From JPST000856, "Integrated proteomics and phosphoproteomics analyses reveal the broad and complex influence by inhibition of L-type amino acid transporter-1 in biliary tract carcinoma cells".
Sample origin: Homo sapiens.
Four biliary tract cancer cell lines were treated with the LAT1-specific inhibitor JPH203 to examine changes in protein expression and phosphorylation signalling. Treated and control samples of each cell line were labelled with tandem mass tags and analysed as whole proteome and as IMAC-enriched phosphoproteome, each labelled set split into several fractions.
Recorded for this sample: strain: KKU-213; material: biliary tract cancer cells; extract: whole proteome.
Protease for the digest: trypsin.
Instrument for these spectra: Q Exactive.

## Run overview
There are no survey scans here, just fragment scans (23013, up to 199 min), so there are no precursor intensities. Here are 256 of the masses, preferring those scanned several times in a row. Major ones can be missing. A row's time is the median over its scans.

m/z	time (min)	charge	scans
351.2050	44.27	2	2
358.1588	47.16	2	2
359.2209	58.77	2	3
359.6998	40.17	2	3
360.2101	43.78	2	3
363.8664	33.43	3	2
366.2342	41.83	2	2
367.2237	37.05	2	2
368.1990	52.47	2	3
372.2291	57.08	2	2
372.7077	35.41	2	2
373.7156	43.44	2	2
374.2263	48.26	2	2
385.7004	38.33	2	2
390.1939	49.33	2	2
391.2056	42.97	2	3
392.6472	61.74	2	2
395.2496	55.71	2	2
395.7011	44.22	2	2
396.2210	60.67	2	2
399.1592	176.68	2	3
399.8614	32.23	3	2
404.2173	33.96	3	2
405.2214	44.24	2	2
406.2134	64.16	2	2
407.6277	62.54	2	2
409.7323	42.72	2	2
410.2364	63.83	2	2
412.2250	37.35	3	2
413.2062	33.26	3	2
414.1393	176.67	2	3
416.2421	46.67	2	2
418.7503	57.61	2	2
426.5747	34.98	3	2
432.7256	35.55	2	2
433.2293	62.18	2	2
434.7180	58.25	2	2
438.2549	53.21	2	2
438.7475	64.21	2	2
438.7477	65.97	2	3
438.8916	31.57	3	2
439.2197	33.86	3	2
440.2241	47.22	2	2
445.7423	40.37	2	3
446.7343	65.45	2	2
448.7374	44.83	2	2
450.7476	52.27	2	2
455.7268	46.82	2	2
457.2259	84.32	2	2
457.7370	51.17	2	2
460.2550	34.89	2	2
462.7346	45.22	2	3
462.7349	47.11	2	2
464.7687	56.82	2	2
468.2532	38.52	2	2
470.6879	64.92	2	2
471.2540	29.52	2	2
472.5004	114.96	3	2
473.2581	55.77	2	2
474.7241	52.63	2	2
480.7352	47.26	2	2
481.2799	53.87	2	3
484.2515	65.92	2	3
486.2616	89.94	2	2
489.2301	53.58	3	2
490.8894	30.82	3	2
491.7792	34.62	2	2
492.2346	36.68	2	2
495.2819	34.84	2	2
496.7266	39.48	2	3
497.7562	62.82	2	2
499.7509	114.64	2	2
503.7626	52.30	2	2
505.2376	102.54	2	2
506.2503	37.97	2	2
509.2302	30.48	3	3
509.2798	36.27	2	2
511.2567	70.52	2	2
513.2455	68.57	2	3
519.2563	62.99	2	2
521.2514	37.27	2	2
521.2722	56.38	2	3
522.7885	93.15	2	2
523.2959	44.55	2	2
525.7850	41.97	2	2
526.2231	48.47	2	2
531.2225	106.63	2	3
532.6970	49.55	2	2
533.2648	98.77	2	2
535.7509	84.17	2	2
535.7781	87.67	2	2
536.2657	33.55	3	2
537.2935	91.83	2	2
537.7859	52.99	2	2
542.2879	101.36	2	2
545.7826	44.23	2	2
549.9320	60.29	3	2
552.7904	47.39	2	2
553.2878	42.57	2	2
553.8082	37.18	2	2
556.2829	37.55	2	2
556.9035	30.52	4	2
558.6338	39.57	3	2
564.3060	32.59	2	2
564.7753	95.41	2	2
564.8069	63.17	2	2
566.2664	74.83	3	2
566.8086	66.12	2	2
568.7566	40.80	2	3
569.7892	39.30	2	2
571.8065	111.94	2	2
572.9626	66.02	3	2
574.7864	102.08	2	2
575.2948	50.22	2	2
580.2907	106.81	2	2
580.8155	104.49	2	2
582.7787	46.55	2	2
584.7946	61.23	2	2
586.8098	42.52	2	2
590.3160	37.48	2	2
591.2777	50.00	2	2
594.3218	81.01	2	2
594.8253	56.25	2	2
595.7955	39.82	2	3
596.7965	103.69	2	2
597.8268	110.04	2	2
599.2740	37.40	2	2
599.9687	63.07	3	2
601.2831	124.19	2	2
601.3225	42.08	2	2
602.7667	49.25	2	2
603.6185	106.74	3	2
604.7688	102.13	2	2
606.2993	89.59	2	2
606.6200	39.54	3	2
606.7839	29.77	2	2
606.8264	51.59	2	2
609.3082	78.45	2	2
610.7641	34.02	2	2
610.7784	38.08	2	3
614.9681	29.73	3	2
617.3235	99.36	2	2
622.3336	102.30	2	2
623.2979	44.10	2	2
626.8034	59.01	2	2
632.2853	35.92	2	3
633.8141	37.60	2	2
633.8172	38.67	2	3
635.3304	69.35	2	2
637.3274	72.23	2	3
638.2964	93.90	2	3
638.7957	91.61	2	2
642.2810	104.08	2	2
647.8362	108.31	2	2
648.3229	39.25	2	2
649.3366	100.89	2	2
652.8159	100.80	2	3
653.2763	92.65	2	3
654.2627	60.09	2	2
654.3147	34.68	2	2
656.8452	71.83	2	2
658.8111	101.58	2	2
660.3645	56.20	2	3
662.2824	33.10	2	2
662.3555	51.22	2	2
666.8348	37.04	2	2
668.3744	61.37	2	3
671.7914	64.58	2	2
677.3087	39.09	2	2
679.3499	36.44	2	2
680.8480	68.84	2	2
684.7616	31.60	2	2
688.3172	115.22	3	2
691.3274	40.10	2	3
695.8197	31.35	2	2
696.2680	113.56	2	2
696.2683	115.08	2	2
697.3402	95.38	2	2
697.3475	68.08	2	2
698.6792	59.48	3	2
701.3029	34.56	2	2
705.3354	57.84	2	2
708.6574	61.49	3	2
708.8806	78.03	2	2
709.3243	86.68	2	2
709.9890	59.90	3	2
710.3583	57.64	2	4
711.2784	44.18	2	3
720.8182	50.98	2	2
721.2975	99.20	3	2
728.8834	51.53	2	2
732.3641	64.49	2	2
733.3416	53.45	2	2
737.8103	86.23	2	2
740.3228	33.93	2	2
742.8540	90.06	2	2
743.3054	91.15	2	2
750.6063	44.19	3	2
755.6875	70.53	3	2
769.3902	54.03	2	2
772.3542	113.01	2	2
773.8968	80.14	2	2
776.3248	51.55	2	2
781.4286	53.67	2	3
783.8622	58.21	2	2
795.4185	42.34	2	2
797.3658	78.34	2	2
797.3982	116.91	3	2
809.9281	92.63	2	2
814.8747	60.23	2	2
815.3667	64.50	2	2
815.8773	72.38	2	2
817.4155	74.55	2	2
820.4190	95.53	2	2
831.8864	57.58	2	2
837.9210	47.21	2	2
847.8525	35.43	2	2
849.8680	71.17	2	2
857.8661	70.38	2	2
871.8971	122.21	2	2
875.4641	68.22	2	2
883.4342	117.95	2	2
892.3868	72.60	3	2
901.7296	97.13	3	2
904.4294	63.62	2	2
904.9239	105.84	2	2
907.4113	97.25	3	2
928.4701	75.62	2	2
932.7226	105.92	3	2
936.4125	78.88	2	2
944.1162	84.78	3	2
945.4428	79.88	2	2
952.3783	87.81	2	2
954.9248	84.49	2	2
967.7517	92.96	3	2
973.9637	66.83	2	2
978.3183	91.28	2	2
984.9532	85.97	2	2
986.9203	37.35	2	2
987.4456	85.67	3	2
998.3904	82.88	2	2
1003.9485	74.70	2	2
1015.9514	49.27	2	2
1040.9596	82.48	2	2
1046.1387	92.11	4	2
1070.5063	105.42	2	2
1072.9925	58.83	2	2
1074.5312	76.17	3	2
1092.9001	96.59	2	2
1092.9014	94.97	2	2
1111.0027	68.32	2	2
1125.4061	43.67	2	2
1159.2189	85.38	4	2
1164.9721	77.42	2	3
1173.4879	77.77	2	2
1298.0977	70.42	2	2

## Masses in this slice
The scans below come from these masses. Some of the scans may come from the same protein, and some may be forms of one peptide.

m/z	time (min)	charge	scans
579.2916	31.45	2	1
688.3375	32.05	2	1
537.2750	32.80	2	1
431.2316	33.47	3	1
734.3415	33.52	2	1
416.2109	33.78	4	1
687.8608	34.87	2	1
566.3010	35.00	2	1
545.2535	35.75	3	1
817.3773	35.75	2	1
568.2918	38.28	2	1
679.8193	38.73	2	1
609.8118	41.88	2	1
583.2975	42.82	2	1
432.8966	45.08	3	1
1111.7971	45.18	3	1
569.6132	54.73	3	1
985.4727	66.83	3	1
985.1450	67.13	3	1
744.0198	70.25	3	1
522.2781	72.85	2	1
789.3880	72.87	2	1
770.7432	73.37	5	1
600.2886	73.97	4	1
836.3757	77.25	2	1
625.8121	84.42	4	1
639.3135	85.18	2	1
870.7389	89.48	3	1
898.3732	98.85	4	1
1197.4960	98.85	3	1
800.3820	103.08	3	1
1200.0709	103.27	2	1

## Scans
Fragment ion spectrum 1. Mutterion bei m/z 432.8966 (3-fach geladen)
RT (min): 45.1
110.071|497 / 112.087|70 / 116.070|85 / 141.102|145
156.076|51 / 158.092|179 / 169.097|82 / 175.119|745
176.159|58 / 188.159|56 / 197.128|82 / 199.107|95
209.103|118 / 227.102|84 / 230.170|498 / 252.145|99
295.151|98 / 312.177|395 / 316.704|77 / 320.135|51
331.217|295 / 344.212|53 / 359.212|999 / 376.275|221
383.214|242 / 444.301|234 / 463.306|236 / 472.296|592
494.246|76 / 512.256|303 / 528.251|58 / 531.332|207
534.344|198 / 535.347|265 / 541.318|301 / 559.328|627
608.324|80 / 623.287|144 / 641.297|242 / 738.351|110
Fragment annotation: {"y1": 175.119, "y2": 312.177, "y3": 383.214, "y4": 512.256, "y5": 641.297, "y6": 738.351, "b1": 359.212, "b2": 472.296, "b3": 559.328, "y1-NH3": 158.092, "y2-NH3": 295.151, "y4-H2O": 494.246, "y5-H2O": 623.287, "b3-H2O": 541.318, "a1": 331.217, "a2": 444.301, "a3": 531.332, "int. PE-CO": 199.107, "int. AH": 209.103, "int. PE": 227.102, "imm H": 110.071, "imm R-NH3": 112.087, "tag ion": 230.170}
Assignment: [TMT6plex]-ELSPEEAHR
Confidence: almost certain, 99%
Source protein: Periplakin (PPL, O60437)

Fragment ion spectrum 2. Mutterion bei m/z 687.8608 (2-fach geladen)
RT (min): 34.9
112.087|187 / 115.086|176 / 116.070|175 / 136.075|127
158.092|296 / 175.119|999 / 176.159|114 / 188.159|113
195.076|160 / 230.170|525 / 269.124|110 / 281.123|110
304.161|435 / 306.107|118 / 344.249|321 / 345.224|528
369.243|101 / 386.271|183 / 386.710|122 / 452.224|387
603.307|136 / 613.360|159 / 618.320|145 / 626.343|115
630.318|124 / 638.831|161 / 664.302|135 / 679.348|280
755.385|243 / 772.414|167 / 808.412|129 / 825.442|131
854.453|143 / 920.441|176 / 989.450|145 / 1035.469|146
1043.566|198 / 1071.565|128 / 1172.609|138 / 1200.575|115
Fragment annotation: {"y1": 175.119, "y2": 304.161, "y5": 603.307, "y8": 989.450, "b1": 386.271, "b4": 772.414, "b4++": 386.710, "b7": 1071.565, "y1-NH3": 158.092, "b3-NH3": 626.343, "b4-NH3": 755.385, "b5-NH3": 854.453, "a7": 1043.566, "parent-NH3++": 679.348, "imm R-NH3": 112.087, "tag ion": 230.170}
Assignment: [TMT6plex]-REQEVAEER
Confidence: almost certain, 99%
Source protein: Mitotic interactor and substrate of PLK1 (MISP, Q8IVT2)

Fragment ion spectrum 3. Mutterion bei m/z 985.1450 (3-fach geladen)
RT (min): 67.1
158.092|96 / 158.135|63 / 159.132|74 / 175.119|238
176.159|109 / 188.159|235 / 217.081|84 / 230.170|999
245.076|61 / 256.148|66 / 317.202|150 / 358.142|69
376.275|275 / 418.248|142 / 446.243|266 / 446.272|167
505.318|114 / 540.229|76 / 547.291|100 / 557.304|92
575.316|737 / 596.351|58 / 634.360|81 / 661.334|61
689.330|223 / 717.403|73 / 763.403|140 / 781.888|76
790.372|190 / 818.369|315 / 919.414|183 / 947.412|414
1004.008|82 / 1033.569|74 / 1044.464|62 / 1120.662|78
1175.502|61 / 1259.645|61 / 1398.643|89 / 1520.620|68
Fragment annotation: {"y1": 376.275, "y2": 505.318, "y3": 634.360, "y4": 763.403, "y5": 1120.662, "y6++": 596.351, "y8++": 717.403, "y13++": 1004.008, "b1": 317.202, "b2": 446.243, "b4": 689.330, "b5": 818.369, "b6": 947.412, "b7": 1044.464, "b8": 1175.502, "b11": 1520.620, "a2": 418.248, "a3": 547.291, "a4": 661.334, "a5": 790.372, "a6": 919.414, "int. TD": 217.081, "int. EPM": 358.142, "tag ion": 230.170}
Assignment: [TMT6plex]-SEENEEPMETDQNAK[TMT6plex]EEEK[TMT6plex]
Confidence: almost certain, 99%
Source protein: Heat shock 70 kDa protein 4 (HSPA4, P34932)

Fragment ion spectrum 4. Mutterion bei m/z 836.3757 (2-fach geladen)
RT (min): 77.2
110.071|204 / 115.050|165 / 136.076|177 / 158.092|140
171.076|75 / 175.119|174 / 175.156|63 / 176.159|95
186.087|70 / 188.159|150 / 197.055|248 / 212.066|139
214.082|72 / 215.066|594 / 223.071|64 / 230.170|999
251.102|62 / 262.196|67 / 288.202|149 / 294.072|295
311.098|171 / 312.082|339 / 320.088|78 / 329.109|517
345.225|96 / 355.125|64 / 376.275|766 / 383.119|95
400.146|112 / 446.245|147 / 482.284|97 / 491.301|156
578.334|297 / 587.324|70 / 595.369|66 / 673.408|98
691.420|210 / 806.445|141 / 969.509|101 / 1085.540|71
Fragment annotation: no assignments
Assignment: no confident match

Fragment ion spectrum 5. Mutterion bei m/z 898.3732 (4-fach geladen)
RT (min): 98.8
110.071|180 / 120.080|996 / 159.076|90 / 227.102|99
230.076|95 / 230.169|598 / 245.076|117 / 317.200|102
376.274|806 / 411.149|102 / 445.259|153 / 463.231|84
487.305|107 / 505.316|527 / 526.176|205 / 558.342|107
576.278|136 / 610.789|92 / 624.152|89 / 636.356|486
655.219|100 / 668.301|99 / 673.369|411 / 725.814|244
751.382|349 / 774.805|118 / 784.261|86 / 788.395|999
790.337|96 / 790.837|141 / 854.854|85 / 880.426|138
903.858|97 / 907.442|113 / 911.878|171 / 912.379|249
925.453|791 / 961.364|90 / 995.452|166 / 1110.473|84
Fragment annotation: {"y1": 376.274, "y2": 505.316, "y3": 636.356, "y4": 751.382, "y5": 880.426, "y6": 995.452, "y7": 1110.473, "b1": 317.200, "b2": 445.259, "b3": 558.342, "b4": 673.369, "b5": 788.395, "b6": 925.453, "b6++": 463.231, "b8++": 576.278, "b11++": 774.805, "y2-H2O": 487.305, "b6-H2O": 907.442, "b9-H3PO4++": 610.789, "b10-H3PO4++": 668.301, "b11-H3PO4++": 725.814, "b12-H3PO4++": 790.337, "b13-H3PO4++": 854.854, "b14-H3PO4++": 911.878, "int. PE": 227.102, "int. ND": 230.076, "int. DE": 245.076, "int. PES[Phospho]DD": 624.152, "imm H": 110.071, "imm F": 120.080, "tag ion": 230.169, "b12-H3PO4++ iso1": 790.837, "b14-H3PO4++ iso1": 912.379}
Assignment: [TMT6plex]-SQLDDHPES[Phospho]DDEENFIDANDDEDMEK[TMT6plex]
Confidence: almost certain, 99%
Source protein: CCAAT/enhancer-binding protein zeta (CEBPZ, Q03701)

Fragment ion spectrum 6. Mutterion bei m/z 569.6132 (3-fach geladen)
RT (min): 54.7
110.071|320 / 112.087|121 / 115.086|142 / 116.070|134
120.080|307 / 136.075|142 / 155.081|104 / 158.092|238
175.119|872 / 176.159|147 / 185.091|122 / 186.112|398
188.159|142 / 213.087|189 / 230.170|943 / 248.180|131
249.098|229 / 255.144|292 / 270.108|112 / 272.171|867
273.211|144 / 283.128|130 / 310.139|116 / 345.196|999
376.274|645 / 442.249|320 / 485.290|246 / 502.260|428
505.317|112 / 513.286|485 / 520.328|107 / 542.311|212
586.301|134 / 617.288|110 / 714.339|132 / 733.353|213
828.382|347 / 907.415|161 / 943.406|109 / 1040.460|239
Fragment annotation: {"y1": 175.119, "y2": 272.171, "y4": 502.260, "y5": 617.288, "y6": 714.339, "y8": 828.382, "y9": 943.406, "y10": 1040.460, "b1": 345.196, "b2": 442.249, "b3": 513.286, "y1-NH3": 158.092, "y2-NH3": 255.144, "a3": 485.290, "int. GP": 155.081, "int. PD-CO": 185.091, "int. PD": 213.087, "int. PDG": 270.108, "int. PPD": 310.139, "imm R-NH3": 112.087, "tag ion": 230.170}
Assignment: [TMT6plex]-DPAGPPDGGPDTEPR
Confidence: almost certain, 99%
Source protein: Solute carrier family 38 member 10 (SLC38A10, Q9HBR0)

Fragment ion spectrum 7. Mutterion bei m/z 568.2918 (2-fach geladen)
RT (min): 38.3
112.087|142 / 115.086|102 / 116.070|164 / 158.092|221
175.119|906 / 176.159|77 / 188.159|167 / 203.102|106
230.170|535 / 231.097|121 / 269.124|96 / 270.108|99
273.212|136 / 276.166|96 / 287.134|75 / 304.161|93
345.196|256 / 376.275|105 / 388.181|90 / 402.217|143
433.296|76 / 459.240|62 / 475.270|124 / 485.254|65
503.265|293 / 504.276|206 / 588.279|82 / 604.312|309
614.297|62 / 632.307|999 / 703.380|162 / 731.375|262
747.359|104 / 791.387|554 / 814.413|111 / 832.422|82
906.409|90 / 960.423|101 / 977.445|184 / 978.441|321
Fragment annotation: {"y1": 175.119, "y2": 304.161, "y4": 504.276, "y7": 791.387, "b1": 345.196, "b2": 402.217, "b3": 503.265, "b4": 632.307, "b5": 731.375, "b6": 832.422, "y1-NH3": 158.092, "y2-NH3": 287.134, "y3-NH3": 388.181, "b3-H2O": 485.254, "b4-H2O": 614.297, "b6-H2O": 814.413, "a3": 475.270, "a4": 604.312, "a5": 703.380, "int. TE-CO": 203.102, "int. TE": 231.097, "imm R-NH3": 112.087, "tag ion": 230.170}
Assignment: [TMT6plex]-DGTEVTER
Confidence: almost certain, 99%
Source protein: Collagen alpha-1(XVII) chain (COL17A1, Q9UMD9)

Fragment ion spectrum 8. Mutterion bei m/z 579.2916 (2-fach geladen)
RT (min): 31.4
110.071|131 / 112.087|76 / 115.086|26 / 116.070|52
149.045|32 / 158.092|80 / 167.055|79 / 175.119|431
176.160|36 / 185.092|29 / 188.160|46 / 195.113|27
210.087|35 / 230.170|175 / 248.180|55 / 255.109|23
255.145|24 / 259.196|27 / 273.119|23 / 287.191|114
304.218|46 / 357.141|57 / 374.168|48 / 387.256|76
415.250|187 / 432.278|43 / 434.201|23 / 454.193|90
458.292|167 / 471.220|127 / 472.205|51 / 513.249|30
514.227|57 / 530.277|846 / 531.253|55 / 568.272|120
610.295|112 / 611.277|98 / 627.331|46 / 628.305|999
Fragment annotation: {"y1": 175.119, "y4": 434.201, "y5": 531.253, "y6": 628.305, "b1": 287.191, "b2": 415.250, "b3": 530.277, "b4": 627.331, "y1-NH3": 158.092, "y2-NH3": 273.119, "y5-NH3": 514.227, "y6-NH3": 611.277, "b3-NH3": 513.249, "a1": 259.196, "a2": 387.256, "int. PS": 185.092, "int. PP": 195.113, "int. PSGD": 357.141, "int. PPSGD": 454.193, "imm R-NH3": 112.087, "tag ion": 230.170}
Assignment: [TMT6plex]-GQDPPSGDR
Confidence: almost certain, 99%
Source protein: Major facilitator superfamily domain-containing protein 10 (MFSD10, Q14728)

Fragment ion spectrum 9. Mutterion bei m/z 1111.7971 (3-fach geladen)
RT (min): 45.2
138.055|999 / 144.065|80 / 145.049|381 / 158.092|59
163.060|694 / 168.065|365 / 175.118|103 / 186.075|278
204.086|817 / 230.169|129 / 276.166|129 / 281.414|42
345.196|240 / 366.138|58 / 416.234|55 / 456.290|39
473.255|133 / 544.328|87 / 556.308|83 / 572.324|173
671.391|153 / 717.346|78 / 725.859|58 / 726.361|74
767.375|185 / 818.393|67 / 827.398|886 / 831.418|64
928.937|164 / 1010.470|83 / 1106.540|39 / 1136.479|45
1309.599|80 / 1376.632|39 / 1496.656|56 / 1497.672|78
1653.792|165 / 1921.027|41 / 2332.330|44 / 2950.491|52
Fragment annotation: {"y1": 175.118, "y2": 276.166, "b1": 345.196, "b2": 416.234, "b3": 473.255, "b4": 572.324, "b5": 671.391, "b6": 831.418, "y1-NH3": 158.092, "a4": 544.328, "ox HexNAc fragment": 138.055, "ox HexNAc fragment": 144.065, "ox HexNAc-2H2O": 168.065, "ox HexNAc-H2O": 186.075, "ox HexNAc": 204.086, "ox HexHexNAc": 366.138, "Y0++": 725.859, "Y1++": 827.398, "Y2++": 928.937, "Y1": 1653.792, "tag ion": 230.169, "Y0++ iso1": 726.361}
Assignment: [TMT6plex]-DAGVVC[Carbamidomethyl]TNETR with an N-glycan of about 1882 Da, composition not settled, taking the precursor as the M+1 isotope peak
Confidence: highly likely, 90%
Source protein: Galectin-3-binding protein (LGALS3BP, Q08380)

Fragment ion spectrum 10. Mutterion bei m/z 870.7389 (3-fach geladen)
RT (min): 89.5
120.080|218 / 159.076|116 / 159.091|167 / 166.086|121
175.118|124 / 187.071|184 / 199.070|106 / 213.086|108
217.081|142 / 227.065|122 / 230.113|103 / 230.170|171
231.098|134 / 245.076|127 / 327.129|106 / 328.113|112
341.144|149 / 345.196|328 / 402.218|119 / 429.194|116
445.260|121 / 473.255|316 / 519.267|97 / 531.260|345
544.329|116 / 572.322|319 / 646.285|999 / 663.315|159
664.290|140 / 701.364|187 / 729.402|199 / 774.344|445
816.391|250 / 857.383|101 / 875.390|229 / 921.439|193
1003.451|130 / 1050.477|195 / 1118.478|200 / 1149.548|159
Fragment annotation: {"y1": 166.086, "y7": 664.290, "y9": 921.439, "y10": 1050.477, "y11": 1149.548, "b1": 345.196, "b2": 402.218, "b3": 531.260, "b4": 646.285, "b5": 774.344, "b6": 875.390, "b7": 1003.451, "b8": 1118.478, "b6-H2O": 857.383, "int. GT": 159.076, "int. GE": 187.071, "int. DT-H2O": 199.070, "int. TE-H2O": 213.086, "int. DT": 217.081, "int. ED-H2O": 227.065, "int. QT": 230.113, "int. TE": 231.098, "int. ED": 245.076, "int. PAGD": 341.144, "imm F": 120.080, "tag ion": 230.170}
Assignment: [TMT6plex]-DGEDQTQDTELVETRPAGDGTF
Confidence: almost certain, 99%
Source protein: HLA class I histocompatibility antigen, A alpha chain (HLA-A, P04439) (or a close relative)

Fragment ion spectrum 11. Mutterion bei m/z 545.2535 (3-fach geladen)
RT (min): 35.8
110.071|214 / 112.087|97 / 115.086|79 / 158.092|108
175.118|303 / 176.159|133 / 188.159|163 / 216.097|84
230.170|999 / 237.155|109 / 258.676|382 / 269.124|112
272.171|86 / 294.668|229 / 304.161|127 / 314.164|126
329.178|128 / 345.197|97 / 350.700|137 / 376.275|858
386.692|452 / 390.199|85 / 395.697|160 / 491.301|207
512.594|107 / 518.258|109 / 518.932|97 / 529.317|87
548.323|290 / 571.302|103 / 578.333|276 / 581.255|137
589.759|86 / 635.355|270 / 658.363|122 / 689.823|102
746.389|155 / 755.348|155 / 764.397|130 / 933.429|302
Fragment annotation: {"y1": 376.275, "y2": 491.301, "y3": 548.323, "y4": 635.355, "y5": 764.397, "b2++": 237.155, "b3++": 294.668, "y5-H2O": 746.389, "b3-NH3": 571.302, "b4-H3PO4++": 329.178, "b5-H3PO4++": 386.692, "parent-H3PO4+++": 512.594, "imm R-NH3": 112.087, "tag ion": 230.170}
Assignment: [TMT6plex]-SRDS[Phospho]DESGDK[TMT6plex]
Confidence: almost certain, 99%
Source protein: Torsin-1A-interacting protein 1 (TOR1AIP1, Q5JTV8)

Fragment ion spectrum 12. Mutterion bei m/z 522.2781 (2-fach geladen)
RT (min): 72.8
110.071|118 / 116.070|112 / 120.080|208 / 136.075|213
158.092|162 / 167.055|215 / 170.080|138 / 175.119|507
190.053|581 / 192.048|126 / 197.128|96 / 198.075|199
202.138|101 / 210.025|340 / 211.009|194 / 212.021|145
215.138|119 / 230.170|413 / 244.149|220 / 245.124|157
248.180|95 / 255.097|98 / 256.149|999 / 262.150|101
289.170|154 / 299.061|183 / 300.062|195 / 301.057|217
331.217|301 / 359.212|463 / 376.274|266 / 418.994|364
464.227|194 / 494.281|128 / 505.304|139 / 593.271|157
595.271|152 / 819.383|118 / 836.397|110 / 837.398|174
Fragment annotation: no assignments
Assignment: none found

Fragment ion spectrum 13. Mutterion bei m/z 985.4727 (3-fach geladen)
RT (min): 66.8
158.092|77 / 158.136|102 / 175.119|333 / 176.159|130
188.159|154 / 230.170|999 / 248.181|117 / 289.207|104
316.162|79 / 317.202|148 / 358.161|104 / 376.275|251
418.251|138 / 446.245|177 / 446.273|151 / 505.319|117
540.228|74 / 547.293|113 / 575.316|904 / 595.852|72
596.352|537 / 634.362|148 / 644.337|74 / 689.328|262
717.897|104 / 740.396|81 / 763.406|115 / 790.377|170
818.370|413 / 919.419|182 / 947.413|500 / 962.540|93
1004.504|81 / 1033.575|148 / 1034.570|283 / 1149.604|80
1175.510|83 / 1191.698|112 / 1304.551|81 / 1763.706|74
Against scan 3, this peptide measures about 0.98 Da heavier. The peaks in common include that scan's b5, b6, b8, y1, y2, y3, y4 and y6++. Shifted by that mass, divided by the ion's charge: that scan's y8++ to 717.897, y13++ to 1004.504.
Fragment annotation: {"y1": 376.275, "y2": 505.319, "y3": 634.362, "y4": 763.406, "y6": 1191.698, "y6++": 596.352, "y8++": 717.897, "y13++": 1004.504, "b1": 317.202, "b2": 446.245, "b4": 689.328, "b5": 818.370, "b6": 947.413, "b8": 1175.510, "b9": 1304.551, "b13": 1763.706, "a1": 289.207, "a2": 418.251, "a3": 547.293, "a5": 790.377, "a6": 919.419, "tag ion": 230.170}
Assignment: [TMT6plex]-SEENEEPMETDQN[Deamidated]AK[TMT6plex]EEEK[TMT6plex]
Confidence: almost certain, 98%
Source protein: Heat shock 70 kDa protein 4 (HSPA4, P34932)

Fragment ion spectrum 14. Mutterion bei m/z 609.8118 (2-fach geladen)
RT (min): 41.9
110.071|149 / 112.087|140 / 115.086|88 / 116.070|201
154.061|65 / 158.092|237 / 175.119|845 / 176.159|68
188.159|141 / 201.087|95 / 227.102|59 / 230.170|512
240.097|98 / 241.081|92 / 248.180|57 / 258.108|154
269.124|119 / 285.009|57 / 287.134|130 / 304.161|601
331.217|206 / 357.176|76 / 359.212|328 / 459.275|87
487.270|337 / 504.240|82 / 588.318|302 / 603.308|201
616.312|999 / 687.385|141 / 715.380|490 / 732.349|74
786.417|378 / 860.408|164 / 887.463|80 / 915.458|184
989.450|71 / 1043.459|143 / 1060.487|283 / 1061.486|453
Against scan 2, this peptide measures about 156.10 Da lighter. Recurring here: that scan's y1, y2 and y5. Shifted by that mass: that scan's b4 to 616.312 (b3 here), b7 to 915.458 (b6 here).
Fragment annotation: {"y1": 175.119, "y2": 304.161, "y4": 504.240, "y5": 603.308, "y6": 732.349, "y7": 860.408, "b1": 359.212, "b2": 487.270, "b3": 616.312, "b4": 715.380, "b5": 786.417, "b6": 915.458, "y1-NH3": 158.092, "y2-NH3": 287.134, "a1": 331.217, "a2": 459.275, "a3": 588.318, "a4": 687.385, "a6": 887.463, "int. AE": 201.087, "int. QE-H2O": 240.097, "int. QE": 258.108, "int. QEV": 357.176, "imm R-NH3": 112.087, "tag ion": 230.170}
Assignment: [TMT6plex]-EQEVAEER
Confidence: almost certain, 99%
Source protein: Mitotic interactor and substrate of PLK1 (MISP, Q8IVT2)

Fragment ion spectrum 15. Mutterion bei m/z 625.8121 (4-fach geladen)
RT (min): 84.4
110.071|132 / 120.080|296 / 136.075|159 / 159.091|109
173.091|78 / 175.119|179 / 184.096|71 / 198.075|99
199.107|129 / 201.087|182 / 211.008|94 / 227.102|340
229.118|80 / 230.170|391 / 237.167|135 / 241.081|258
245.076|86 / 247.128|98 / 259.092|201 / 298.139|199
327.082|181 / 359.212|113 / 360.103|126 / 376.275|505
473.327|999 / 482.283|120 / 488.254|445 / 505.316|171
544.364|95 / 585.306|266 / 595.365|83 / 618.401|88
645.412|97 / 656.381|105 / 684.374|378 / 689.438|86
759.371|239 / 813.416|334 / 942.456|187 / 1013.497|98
Fragment annotation: {"y1": 376.275, "y2": 473.327, "y2++": 237.167, "y3": 544.364, "y4": 645.412, "b1": 359.212, "b2": 488.254, "b3": 585.306, "b4": 684.374, "b5": 813.416, "b6": 942.456, "b7": 1013.497, "a4": 656.381, "int. TA": 173.091, "int. EP-CO": 199.107, "int. EA": 201.087, "int. EP": 227.102, "int. VE": 229.118, "int. EE-H2O": 241.081, "int. EE": 259.092, "int. EAP": 298.139, "tag ion": 230.170}
Assignment: [TMT6plex]-EEPVEEAEEEAPEASTAPK[TMT6plex]
Confidence: almost certain, 99%
Source protein: Zinc finger and BTB domain-containing protein 21 (ZBTB21, Q9ULJ3)

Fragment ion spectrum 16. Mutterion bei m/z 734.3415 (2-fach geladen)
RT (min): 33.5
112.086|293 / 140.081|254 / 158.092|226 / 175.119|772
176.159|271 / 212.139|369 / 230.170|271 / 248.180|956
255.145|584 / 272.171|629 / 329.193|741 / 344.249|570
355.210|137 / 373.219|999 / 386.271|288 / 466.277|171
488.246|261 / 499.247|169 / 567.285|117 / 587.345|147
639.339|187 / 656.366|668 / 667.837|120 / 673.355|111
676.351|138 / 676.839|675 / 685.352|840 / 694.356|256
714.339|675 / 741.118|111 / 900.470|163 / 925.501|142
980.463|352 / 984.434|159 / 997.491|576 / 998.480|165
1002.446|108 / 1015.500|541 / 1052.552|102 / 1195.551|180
Fragment annotation: {"y1": 175.119, "y2": 272.171, "y3": 373.219, "y4": 488.246, "y6": 714.339, "b1": 386.271, "b4": 587.345, "y1-NH3": 158.092, "y2-NH3": 255.145, "y3-H2O": 355.210, "y10-H3PO4": 984.434, "b5-H3PO4": 656.366, "b8-H3PO4": 997.491, "b8-H3PO4++": 499.247, "parent-H3PO4++": 685.352, "imm R-NH3": 112.086, "tag ion": 230.170}
Assignment: [TMT6plex]-RGSGS[Phospho]PEDTPR
Confidence: highly likely, 95%
Source protein: Dedicator of cytokinesis protein 6 (DOCK6, Q96HP0)

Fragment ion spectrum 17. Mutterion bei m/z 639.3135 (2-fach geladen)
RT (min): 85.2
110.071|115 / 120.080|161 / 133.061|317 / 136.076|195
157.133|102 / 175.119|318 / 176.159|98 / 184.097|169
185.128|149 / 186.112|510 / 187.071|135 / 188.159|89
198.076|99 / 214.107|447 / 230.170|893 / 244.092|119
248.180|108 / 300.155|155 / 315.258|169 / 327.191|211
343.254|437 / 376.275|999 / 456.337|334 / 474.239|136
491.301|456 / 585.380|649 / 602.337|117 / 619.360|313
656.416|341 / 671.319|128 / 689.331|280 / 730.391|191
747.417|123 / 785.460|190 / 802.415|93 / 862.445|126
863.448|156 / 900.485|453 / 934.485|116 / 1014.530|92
Fragment annotation: {"y1": 133.061, "b1": 343.254, "b2": 456.337, "b3": 585.380, "b4": 656.416, "b5": 785.460, "b6": 900.485, "b7": 1014.530, "a1": 315.258, "tag ion": 230.170}
Assignment: [TMT6plex]-LIEAEDNMN
Confidence: almost certain, 99%
Source protein: Small nuclear ribonucleoprotein Sm D3 (SNRPD3, P62318)

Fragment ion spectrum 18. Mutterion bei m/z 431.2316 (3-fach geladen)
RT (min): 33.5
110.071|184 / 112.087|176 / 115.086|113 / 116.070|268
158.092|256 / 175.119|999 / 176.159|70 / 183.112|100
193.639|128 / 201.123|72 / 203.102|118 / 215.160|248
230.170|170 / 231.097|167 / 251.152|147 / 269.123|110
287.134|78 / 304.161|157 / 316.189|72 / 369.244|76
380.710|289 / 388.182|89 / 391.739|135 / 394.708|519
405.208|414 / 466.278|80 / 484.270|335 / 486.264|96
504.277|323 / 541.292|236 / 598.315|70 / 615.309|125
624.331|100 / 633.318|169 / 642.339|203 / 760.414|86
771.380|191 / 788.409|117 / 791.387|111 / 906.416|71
Against scan 7, the neutral mass is about 156.10 Da heavier. Shared peaks include that scan's y1, y2, y4 and y7. Shifted by that mass: scan 7's b4 to 788.409 (b5 here).
Fragment annotation: {"y1": 175.119, "y2": 304.161, "y3": 405.208, "y4": 504.277, "y5": 633.318, "y7": 791.387, "y8": 906.416, "b1++": 193.639, "b2++": 251.152, "b5": 788.409, "b5++": 394.708, "y1-NH3": 158.092, "y2-NH3": 287.134, "y3-NH3": 388.182, "y4-H2O": 486.264, "y5-H2O": 615.309, "b2-NH3": 484.270, "b3-NH3": 541.292, "b4-NH3": 642.339, "b5-NH3": 771.380, "a5": 760.414, "int. VT-H2O": 183.112, "int. VT": 201.123, "int. TE-CO": 203.102, "int. TE": 231.097, "imm R-NH3": 112.087, "tag ion": 230.170}
Assignment: [TMT6plex]-RDGTEVTER
Confidence: almost certain, 99%
Source protein: Collagen alpha-1(XVII) chain (COL17A1, Q9UMD9)

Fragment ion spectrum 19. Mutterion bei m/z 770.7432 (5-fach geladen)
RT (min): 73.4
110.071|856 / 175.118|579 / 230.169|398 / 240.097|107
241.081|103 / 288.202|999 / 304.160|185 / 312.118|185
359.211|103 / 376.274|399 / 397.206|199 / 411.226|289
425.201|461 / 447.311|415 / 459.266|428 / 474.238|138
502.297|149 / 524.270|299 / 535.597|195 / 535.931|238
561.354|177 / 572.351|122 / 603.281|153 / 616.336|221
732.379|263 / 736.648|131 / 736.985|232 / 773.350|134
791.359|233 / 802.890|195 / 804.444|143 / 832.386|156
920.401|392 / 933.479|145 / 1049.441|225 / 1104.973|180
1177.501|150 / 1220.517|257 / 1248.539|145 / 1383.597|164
Fragment annotation: {"y1": 175.118, "y4": 459.266, "y5": 572.351, "y6": 732.379, "y10": 1220.517, "b6++": 616.336, "b6+++": 411.226, "b9++": 802.890, "b9+++": 535.597, "b14+++": 736.648, "imm H": 110.071, "tag ion": 230.169, "b9+++ iso1": 535.931, "b14+++ iso1": 736.985}
Assignment: [TMT6plex]-REDK[TMT6plex]EDEEDEEDDDVSHVDEEDC[Carbamidomethyl]LGVQR
Confidence: highly likely, 85%
Source protein: Peroxisomal membrane protein PEX14 (PEX14, O75381)

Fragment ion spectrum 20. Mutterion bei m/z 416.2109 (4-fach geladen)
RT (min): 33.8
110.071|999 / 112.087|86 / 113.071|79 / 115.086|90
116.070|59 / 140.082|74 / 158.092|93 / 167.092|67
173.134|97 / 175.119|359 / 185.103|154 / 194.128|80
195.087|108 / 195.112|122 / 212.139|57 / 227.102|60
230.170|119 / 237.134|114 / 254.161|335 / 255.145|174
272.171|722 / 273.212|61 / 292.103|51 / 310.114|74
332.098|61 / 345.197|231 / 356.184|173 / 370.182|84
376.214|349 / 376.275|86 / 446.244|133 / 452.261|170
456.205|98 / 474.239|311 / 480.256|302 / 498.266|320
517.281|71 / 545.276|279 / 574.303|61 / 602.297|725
Fragment annotation: {"y1": 175.119, "y2": 272.171, "y4": 498.266, "y6++": 376.214, "b1": 345.197, "b2": 474.239, "b3": 545.276, "b4": 602.297, "b5++": 370.182, "b7++": 456.205, "y1-NH3": 158.092, "y2-H2O": 254.161, "y2-NH3": 255.145, "y4-H2O": 480.256, "a2": 446.244, "a3": 517.281, "a4": 574.303, "int. GH-CO": 167.092, "int. GH": 195.087, "int. PE": 227.102, "int. HGD": 310.114, "imm H": 110.071, "imm R-NH3": 112.087, "tag ion": 230.170}
Assignment: [TMT6plex]-DEAGHGDPRPEPR
Confidence: almost certain, 99%
Source protein: Serine/threonine-protein kinase TAO3 (TAOK3, Q9H2K8)

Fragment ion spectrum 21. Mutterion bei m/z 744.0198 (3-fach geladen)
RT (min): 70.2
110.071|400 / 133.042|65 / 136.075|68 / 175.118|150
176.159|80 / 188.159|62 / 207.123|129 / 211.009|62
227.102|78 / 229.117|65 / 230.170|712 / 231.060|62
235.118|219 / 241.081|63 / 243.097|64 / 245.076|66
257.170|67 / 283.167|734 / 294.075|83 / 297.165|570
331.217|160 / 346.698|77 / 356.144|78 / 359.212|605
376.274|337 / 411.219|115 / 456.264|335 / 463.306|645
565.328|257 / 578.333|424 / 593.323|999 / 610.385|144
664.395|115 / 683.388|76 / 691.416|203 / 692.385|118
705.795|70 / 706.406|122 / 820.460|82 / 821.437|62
Fragment annotation: {"y1": 376.274, "y2": 463.306, "y3": 578.333, "y4": 691.416, "y5": 820.460, "b1": 359.212, "b2": 456.264, "b3": 593.323, "b3++": 297.165, "b4": 692.385, "b4++": 346.698, "b5": 821.437, "b5++": 411.219, "b10++": 705.795, "a1": 331.217, "a3": 565.328, "a4": 664.395, "int. PH-CO": 207.123, "int. VE": 229.117, "int. DD": 231.060, "int. PH": 235.118, "int. ED": 245.076, "imm H": 110.071, "tag ion": 230.170}
Assignment: [TMT6plex]-EPHVEEDDDDELDSK[TMT6plex]
Confidence: almost certain, 99%
Source protein: Rho GDP-dissociation inhibitor 2 (ARHGDIB, P52566)

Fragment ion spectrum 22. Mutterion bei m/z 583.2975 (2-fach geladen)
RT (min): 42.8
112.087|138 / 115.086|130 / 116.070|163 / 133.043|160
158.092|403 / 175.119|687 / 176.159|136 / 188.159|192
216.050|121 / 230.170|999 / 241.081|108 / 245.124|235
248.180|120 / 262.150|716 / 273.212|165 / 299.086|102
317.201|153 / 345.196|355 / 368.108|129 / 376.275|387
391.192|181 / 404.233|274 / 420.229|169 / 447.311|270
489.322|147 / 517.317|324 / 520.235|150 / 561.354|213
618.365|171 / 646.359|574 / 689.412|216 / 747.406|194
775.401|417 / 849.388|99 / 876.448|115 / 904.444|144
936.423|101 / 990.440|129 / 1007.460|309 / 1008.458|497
Fragment annotation: {"y1": 175.119, "y2": 262.150, "y3": 391.192, "y4": 520.235, "y7": 849.388, "b1": 317.201, "b2": 404.233, "b3": 517.317, "b4": 646.359, "b5": 775.401, "b6": 904.444, "y1-NH3": 158.092, "y2-NH3": 245.124, "a3": 489.322, "a4": 618.365, "a5": 747.406, "a6": 876.448, "imm R-NH3": 112.087, "tag ion": 230.170}
Assignment: [TMT6plex]-SSLEEESR
Confidence: almost certain, 99%
Source protein: Periplakin (PPL, O60437)

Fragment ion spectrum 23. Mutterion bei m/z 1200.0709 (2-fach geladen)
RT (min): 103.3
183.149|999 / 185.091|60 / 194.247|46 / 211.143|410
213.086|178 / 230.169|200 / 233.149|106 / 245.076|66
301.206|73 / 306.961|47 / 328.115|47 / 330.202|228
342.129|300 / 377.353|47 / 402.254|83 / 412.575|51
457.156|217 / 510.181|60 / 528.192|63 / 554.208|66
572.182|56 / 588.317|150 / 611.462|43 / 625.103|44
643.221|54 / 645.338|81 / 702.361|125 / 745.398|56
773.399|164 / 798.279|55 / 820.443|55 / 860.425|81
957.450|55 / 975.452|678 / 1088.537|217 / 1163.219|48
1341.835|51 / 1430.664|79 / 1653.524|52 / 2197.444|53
Fragment annotation: {"y2": 233.149, "y3": 330.202, "b1": 301.206, "b2": 402.254, "b4": 588.317, "b5": 645.338, "b6": 702.361, "b7": 773.399, "b8": 860.425, "b9": 975.452, "b10": 1088.537, "b9-H2O": 957.450, "a7": 745.398, "int. DPD": 328.115, "int. PED": 342.129, "int. EDPD": 457.156, "int. PDEDA": 528.192, "int. PEDPD": 554.208, "tag ion": 230.169}
Assignment: [TMT6plex]-ATGEGGASDLPEDPDEDAIPIT
Confidence: almost certain, 99%
Source protein: E3 ubiquitin-protein ligase RNF113A (RNF113A, O15541)

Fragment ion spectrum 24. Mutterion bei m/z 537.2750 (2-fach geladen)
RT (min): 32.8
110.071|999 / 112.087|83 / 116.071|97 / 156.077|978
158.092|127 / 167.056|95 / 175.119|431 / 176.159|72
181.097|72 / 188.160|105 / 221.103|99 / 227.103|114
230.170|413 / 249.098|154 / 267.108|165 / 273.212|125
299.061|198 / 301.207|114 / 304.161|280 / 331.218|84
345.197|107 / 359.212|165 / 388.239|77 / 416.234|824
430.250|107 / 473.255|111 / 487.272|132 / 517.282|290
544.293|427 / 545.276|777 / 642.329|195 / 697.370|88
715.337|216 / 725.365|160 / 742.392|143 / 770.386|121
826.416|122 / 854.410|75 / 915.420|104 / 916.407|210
Fragment annotation: {"y1": 175.119, "y2": 304.161, "y7": 715.337, "b1": 359.212, "b2": 430.250, "b3": 487.272, "b4": 544.293, "b6": 770.386, "y1-NH3": 158.092, "a1": 331.218, "a6": 742.392, "imm R-NH3": 112.087, "tag ion": 230.170}
Assignment: [TMT6plex]-EAGGPEER
Confidence: almost certain, 99%
Source protein: Solute carrier family 38 member 10 (SLC38A10, Q9HBR0)

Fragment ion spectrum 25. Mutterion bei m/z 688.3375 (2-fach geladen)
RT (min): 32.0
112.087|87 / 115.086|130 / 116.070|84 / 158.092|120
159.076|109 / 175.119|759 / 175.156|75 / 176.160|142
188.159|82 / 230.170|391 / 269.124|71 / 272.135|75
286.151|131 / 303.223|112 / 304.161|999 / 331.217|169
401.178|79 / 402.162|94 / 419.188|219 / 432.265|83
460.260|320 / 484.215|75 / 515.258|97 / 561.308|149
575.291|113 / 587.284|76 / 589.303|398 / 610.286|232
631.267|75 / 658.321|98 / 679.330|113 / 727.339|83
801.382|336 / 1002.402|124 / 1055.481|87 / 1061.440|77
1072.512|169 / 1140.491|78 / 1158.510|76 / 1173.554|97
Fragment annotation: {"y1": 175.119, "y2": 304.161, "y3": 419.188, "y4": 575.291, "b1": 331.217, "b2": 460.260, "b3": 589.303, "b5": 801.382, "b7": 1072.512, "y1-NH3": 158.092, "y2-H2O": 286.151, "y3-H2O": 401.178, "y3-NH3": 402.162, "b7-NH3": 1055.481, "a1": 303.223, "a2": 432.265, "a3": 561.308, "parent-H2O++": 679.330, "int. DR": 272.135, "int. PDRD": 484.215, "imm R-NH3": 112.087, "tag ion": 230.170}
Assignment: [TMT6plex]-TEEPDRDER
Confidence: almost certain, 99%
Source protein: Luc7-like protein 3 (LUC7L3, O95232)

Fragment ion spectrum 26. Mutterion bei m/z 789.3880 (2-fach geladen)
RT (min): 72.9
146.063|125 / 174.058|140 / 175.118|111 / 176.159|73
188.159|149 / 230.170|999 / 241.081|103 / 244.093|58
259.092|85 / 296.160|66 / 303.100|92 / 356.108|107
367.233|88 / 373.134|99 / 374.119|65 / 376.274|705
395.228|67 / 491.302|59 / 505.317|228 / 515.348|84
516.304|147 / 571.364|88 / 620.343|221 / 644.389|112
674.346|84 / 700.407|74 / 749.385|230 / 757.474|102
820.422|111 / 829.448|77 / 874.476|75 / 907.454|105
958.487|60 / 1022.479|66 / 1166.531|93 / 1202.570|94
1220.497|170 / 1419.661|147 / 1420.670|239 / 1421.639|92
Fragment annotation: {"y1": 376.274, "y6++": 516.304, "b1": 174.058, "b2": 303.100, "y2-NH3": 515.348, "y3-NH3": 644.389, "y4-NH3": 757.474, "a1": 146.063, "int. EED-H2O": 356.108, "int. EDQ": 373.134, "int. EED": 374.119, "tag ion": 230.170}
Assignment: [Acetyl]-MEEDQELERK[TMT6plex]
Confidence: highly likely, 90%
Source protein: Protein POLR1D, isoform 2 (POLR1D, P0DPB5)

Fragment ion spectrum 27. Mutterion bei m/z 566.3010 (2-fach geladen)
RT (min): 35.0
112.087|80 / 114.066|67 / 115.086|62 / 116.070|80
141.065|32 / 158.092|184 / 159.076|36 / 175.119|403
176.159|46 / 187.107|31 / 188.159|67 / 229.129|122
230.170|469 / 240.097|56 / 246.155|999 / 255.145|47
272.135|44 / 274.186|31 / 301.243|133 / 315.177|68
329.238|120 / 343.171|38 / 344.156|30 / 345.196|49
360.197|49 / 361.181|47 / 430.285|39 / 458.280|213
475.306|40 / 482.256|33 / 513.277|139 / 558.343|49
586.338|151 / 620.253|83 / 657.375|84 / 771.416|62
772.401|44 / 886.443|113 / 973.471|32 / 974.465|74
Fragment annotation: {"y1": 175.119, "y2": 246.155, "y3": 361.181, "b1": 329.238, "b2": 458.280, "b3": 586.338, "b4": 657.375, "b5": 771.416, "b6": 886.443, "y1-NH3": 158.092, "y2-NH3": 229.129, "y3-H2O": 343.171, "y3-NH3": 344.156, "a1": 301.243, "a2": 430.285, "a3": 558.343, "imm R-NH3": 112.087, "tag ion": 230.170}
Assignment: [TMT6plex]-VEQANN[Deamidated]AR
Confidence: highly likely, 95%
Source protein: Unconventional myosin-VI (MYO6, Q9UM54)

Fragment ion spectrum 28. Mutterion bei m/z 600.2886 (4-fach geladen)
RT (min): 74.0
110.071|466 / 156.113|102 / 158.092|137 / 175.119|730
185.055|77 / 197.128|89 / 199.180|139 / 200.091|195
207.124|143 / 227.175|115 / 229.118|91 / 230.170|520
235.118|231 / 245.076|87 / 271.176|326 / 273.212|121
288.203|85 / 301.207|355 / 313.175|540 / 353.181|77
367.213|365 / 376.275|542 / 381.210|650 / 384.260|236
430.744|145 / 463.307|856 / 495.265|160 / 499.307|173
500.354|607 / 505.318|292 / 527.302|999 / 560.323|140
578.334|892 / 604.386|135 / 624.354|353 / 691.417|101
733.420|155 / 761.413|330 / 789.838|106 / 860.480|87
Compared with scan 21, this peptide measures about 168.09 Da heavier. Shared peaks include scan 21's y1, y2, y3 and y4. Moved by the same mass, divided by the ion's charge: scan 21's b1 to 527.302 (b3 here), b2 to 624.354 (b4 here), b3 to 761.413 (b5 here), b3++ to 381.210 (b5++ here), b4 to 860.480 (b6 here).
Fragment annotation: {"y1": 376.275, "y2": 463.307, "y3": 578.334, "y4": 691.417, "b1": 301.207, "b3": 527.302, "b4": 624.354, "b5": 761.413, "b5++": 381.210, "b6": 860.480, "b6++": 430.744, "b7++": 495.265, "b12++": 789.838, "y3-H2O": 560.323, "a1": 273.212, "a3": 499.307, "a5": 733.420, "int. PH-CO": 207.124, "int. VE": 229.118, "int. PH": 235.118, "int. ED": 245.076, "imm H": 110.071, "tag ion": 230.170}
Assignment: [TMT6plex]-APEPHVEEDDDDELDSK[TMT6plex]
Confidence: almost certain, 99%
Source protein: Rho GDP-dissociation inhibitor 2 (ARHGDIB, P52566)

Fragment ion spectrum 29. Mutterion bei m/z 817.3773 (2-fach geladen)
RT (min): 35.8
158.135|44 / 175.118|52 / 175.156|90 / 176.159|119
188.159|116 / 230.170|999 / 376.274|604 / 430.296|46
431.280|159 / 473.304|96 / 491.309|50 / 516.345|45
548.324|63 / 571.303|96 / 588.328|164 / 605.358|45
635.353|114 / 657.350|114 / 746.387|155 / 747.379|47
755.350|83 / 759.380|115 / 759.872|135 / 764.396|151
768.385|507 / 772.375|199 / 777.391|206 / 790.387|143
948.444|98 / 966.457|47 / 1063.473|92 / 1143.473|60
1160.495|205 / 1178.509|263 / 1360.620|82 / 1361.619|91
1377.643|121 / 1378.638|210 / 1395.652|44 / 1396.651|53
The same neutral mass as scan 11, in a different charge state and at about the same time. Recurring here: scan 11's y1, y2, y3, y4 and y5.
Fragment annotation: {"y1": 376.274, "y2": 491.309, "y3": 548.324, "y4": 635.353, "y5": 764.396, "b2": 473.304, "b3": 588.328, "y5-H2O": 746.387, "y5-NH3": 747.379, "y7-H3PO4": 948.444, "y8-H3PO4": 1063.473, "b3-NH3": 571.303, "b4-H3PO4": 657.350, "b5-H3PO4": 772.375, "b9-H3PO4": 1160.495, "parent-H3PO4++": 768.385, "tag ion": 230.170}
Assignment: [TMT6plex]-SRDS[Phospho]DESGDK[TMT6plex]
Confidence: highly likely, 95%
Source protein: Torsin-1A-interacting protein 1 (TOR1AIP1, Q5JTV8)

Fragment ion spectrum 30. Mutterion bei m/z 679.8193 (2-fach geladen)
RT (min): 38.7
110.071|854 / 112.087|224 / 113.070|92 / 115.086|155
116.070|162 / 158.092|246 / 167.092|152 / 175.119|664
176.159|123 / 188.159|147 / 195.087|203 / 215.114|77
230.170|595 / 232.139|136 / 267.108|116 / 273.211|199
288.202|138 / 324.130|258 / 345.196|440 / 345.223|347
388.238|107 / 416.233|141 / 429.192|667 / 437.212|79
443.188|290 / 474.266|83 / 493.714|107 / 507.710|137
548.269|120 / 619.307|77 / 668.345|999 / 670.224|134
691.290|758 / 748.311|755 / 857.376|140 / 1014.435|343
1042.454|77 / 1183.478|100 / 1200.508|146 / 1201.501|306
Fragment annotation: {"y1": 175.119, "y2": 232.139, "y3": 345.223, "y4": 474.266, "y6": 668.345, "y9": 1014.435, "b1": 345.196, "b2": 416.233, "b4": 691.290, "b5": 748.311, "b6++": 443.188, "b7++": 507.710, "y1-NH3": 158.092, "y2-NH3": 215.114, "a2": 388.238, "a3": 548.269, "int. GH-CO": 167.092, "int. GH": 195.087, "int. HE": 267.108, "int. GHE": 324.130, "int. GHEI": 437.212, "imm H": 110.071, "imm R-NH3": 112.087, "tag ion": 230.170}
Assignment: [TMT6plex]-DAC[Carbamidomethyl]DGHEIGR
Confidence: almost certain, 99%
Source protein: Nuclear pore complex protein Nup205 (NUP205, Q92621)

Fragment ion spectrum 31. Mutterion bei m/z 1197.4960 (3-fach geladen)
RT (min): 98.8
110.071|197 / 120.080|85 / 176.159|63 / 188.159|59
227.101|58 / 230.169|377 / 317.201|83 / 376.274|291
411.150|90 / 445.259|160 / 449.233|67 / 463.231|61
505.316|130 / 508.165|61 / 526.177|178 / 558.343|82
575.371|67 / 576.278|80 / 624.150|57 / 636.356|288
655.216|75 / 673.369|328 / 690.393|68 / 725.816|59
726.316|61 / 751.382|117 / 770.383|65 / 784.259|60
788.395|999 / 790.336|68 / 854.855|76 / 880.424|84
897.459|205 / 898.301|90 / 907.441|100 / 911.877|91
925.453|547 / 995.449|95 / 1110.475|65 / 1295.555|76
Same neutral mass as scan 5, at another charge and at about the same time. The peaks in common include that scan's b8++, y1, y2, y3, y4, y5, y6 and y7.
Fragment annotation: {"y1": 376.274, "y2": 505.316, "y3": 636.356, "y4": 751.382, "y5": 880.424, "y6": 995.449, "y7": 1110.475, "y9": 1295.555, "b1": 317.201, "b2": 445.259, "b3": 558.343, "b4": 673.369, "b5": 788.395, "b6": 925.453, "b6++": 463.231, "b8++": 576.278, "b5-H2O": 770.383, "b6-H2O": 907.441, "b11-H3PO4++": 725.816, "b12-H3PO4++": 790.336, "b13-H3PO4++": 854.855, "b14-H3PO4++": 911.877, "a6": 897.459, "int. PE": 227.101, "int. PES[Phospho]DD": 624.150, "imm H": 110.071, "imm F": 120.080, "tag ion": 230.169, "b11-H3PO4++ iso1": 726.316}
Assignment: [TMT6plex]-SQLDDHPES[Phospho]DDEENFIDANDDEDMEK[TMT6plex]
Confidence: almost certain, 99%
Source protein: CCAAT/enhancer-binding protein zeta (CEBPZ, Q03701)

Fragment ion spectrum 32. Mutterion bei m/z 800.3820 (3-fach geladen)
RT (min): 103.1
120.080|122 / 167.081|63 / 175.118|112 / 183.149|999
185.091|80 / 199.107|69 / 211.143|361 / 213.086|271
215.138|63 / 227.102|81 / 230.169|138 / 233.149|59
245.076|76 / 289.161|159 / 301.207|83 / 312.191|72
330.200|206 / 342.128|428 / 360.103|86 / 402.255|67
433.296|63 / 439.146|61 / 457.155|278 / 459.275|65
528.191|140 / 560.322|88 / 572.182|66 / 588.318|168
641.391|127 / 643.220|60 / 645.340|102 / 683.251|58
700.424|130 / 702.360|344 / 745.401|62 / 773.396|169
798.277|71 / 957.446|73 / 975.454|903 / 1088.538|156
The same neutral mass as scan 23, in a different charge state and at about the same time. Recurring here: scan 23's b4, b5, b6, b7, b9, b10, y2 and y3.
Fragment annotation: {"y2": 233.149, "y3": 330.200, "b1": 301.207, "b2": 402.255, "b3": 459.275, "b4": 588.318, "b5": 645.340, "b6": 702.360, "b7": 773.396, "b9": 975.454, "b10": 1088.538, "y2-H2O": 215.138, "y3-H2O": 312.191, "b9-H2O": 957.446, "a4": 560.322, "a7": 745.401, "int. PED": 342.128, "int. DED": 360.103, "int. EDPD": 457.155, "int. PDEDA": 528.191, "int. PEDPDE": 683.251, "tag ion": 230.169}
Assignment: [TMT6plex]-ATGEGGASDLPEDPDEDAIPIT
Confidence: almost certain, 99%
Source protein: E3 ubiquitin-protein ligase RNF113A (RNF113A, O15541)

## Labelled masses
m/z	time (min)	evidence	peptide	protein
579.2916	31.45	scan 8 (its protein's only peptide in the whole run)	[TMT6plex]-GQDPPSGDR	MFSD10 (rests on one peptide)
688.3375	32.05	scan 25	[TMT6plex]-TEEPDRDER	LUC7L3
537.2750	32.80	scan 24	[TMT6plex]-EAGGPEER	SLC38A10
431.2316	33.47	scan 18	[TMT6plex]-RDGTEVTER	COL17A1
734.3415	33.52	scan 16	[TMT6plex]-RGSGS[Phospho]PEDTPR	DOCK6
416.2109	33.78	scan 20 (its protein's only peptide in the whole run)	[TMT6plex]-DEAGHGDPRPEPR	TAOK3 (rests on one peptide)
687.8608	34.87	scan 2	[TMT6plex]-REQEVAEER	MISP
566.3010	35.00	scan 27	[TMT6plex]-VEQANN[Deamidated]AR	MYO6
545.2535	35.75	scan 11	[TMT6plex]-SRDS[Phospho]DESGDK[TMT6plex]	TOR1AIP1
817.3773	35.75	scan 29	[TMT6plex]-SRDS[Phospho]DESGDK[TMT6plex]	TOR1AIP1
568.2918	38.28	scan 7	[TMT6plex]-DGTEVTER	COL17A1
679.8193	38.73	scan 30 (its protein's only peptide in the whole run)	[TMT6plex]-DAC[Carbamidomethyl]DGHEIGR	NUP205 (rests on one peptide)
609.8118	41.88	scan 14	[TMT6plex]-EQEVAEER	MISP
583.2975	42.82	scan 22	[TMT6plex]-SSLEEESR	PPL
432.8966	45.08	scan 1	[TMT6plex]-ELSPEEAHR	PPL
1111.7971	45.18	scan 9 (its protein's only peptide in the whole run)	[TMT6plex]-DAGVVC[Carbamidomethyl]TNETR with an N-glycan of about 1882 Da, composition not settled, taking the precursor as the M+1 isotope peak	LGALS3BP (rests on one peptide)
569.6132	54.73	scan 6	[TMT6plex]-DPAGPPDGGPDTEPR	SLC38A10
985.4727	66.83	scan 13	[TMT6plex]-SEENEEPMETDQN[Deamidated]AK[TMT6plex]EEEK[TMT6plex]	HSPA4
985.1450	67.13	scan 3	[TMT6plex]-SEENEEPMETDQNAK[TMT6plex]EEEK[TMT6plex]	HSPA4
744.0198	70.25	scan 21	[TMT6plex]-EPHVEEDDDDELDSK[TMT6plex]	ARHGDIB
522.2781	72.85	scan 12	no label	-
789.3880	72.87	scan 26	[Acetyl]-MEEDQELERK[TMT6plex]	POLR1D
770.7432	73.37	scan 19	[TMT6plex]-REDK[TMT6plex]EDEEDEEDDDVSHVDEEDC[Carbamidomethyl]LGVQR	PEX14
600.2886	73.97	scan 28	[TMT6plex]-APEPHVEEDDDDELDSK[TMT6plex]	ARHGDIB
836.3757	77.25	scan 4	no label	-
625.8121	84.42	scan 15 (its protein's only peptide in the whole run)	[TMT6plex]-EEPVEEAEEEAPEASTAPK[TMT6plex]	ZBTB21 (rests on one peptide)
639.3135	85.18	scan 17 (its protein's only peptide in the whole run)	[TMT6plex]-LIEAEDNMN	SNRPD3 (rests on one peptide)
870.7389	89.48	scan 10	[TMT6plex]-DGEDQTQDTELVETRPAGDGTF	HLA-A (or a close relative)
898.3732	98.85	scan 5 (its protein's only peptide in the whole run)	[TMT6plex]-SQLDDHPES[Phospho]DDEENFIDANDDEDMEK[TMT6plex]	CEBPZ (rests on one peptide)
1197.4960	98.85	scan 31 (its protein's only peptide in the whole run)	[TMT6plex]-SQLDDHPES[Phospho]DDEENFIDANDDEDMEK[TMT6plex]	CEBPZ (rests on one peptide)
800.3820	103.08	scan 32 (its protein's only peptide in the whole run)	[TMT6plex]-ATGEGGASDLPEDPDEDAIPIT	RNF113A (rests on one peptide)
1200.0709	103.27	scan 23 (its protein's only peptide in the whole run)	[TMT6plex]-ATGEGGASDLPEDPDEDAIPIT	RNF113A (rests on one peptide)

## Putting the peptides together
- Scans 1 and 22: 2 peptides of Periplakin (PPL, O60437). These scans cover residues 1521-1528 and 1668-1676 of its 1756 residues.
- Scans 2 and 14: 2 peptides of Mitotic interactor and substrate of PLK1 (MISP, Q8IVT2). These scans cover residues 557-565 of its 679 residues.
- Scans 6 and 24: 2 peptides of Solute carrier family 38 member 10 (SLC38A10, Q9HBR0). These scans cover residues 813-827 and 866-873 of its 1119 residues.
- Scans 7 and 18: 2 peptides of Collagen alpha-1(XVII) chain (COL17A1, Q9UMD9). These scans cover residues 9-17 of its 1497 residues.
- Scans 21 and 28: 2 peptides of Rho GDP-dissociation inhibitor 2 (ARHGDIB, P52566). These scans cover residues 5-21 of its 201 residues.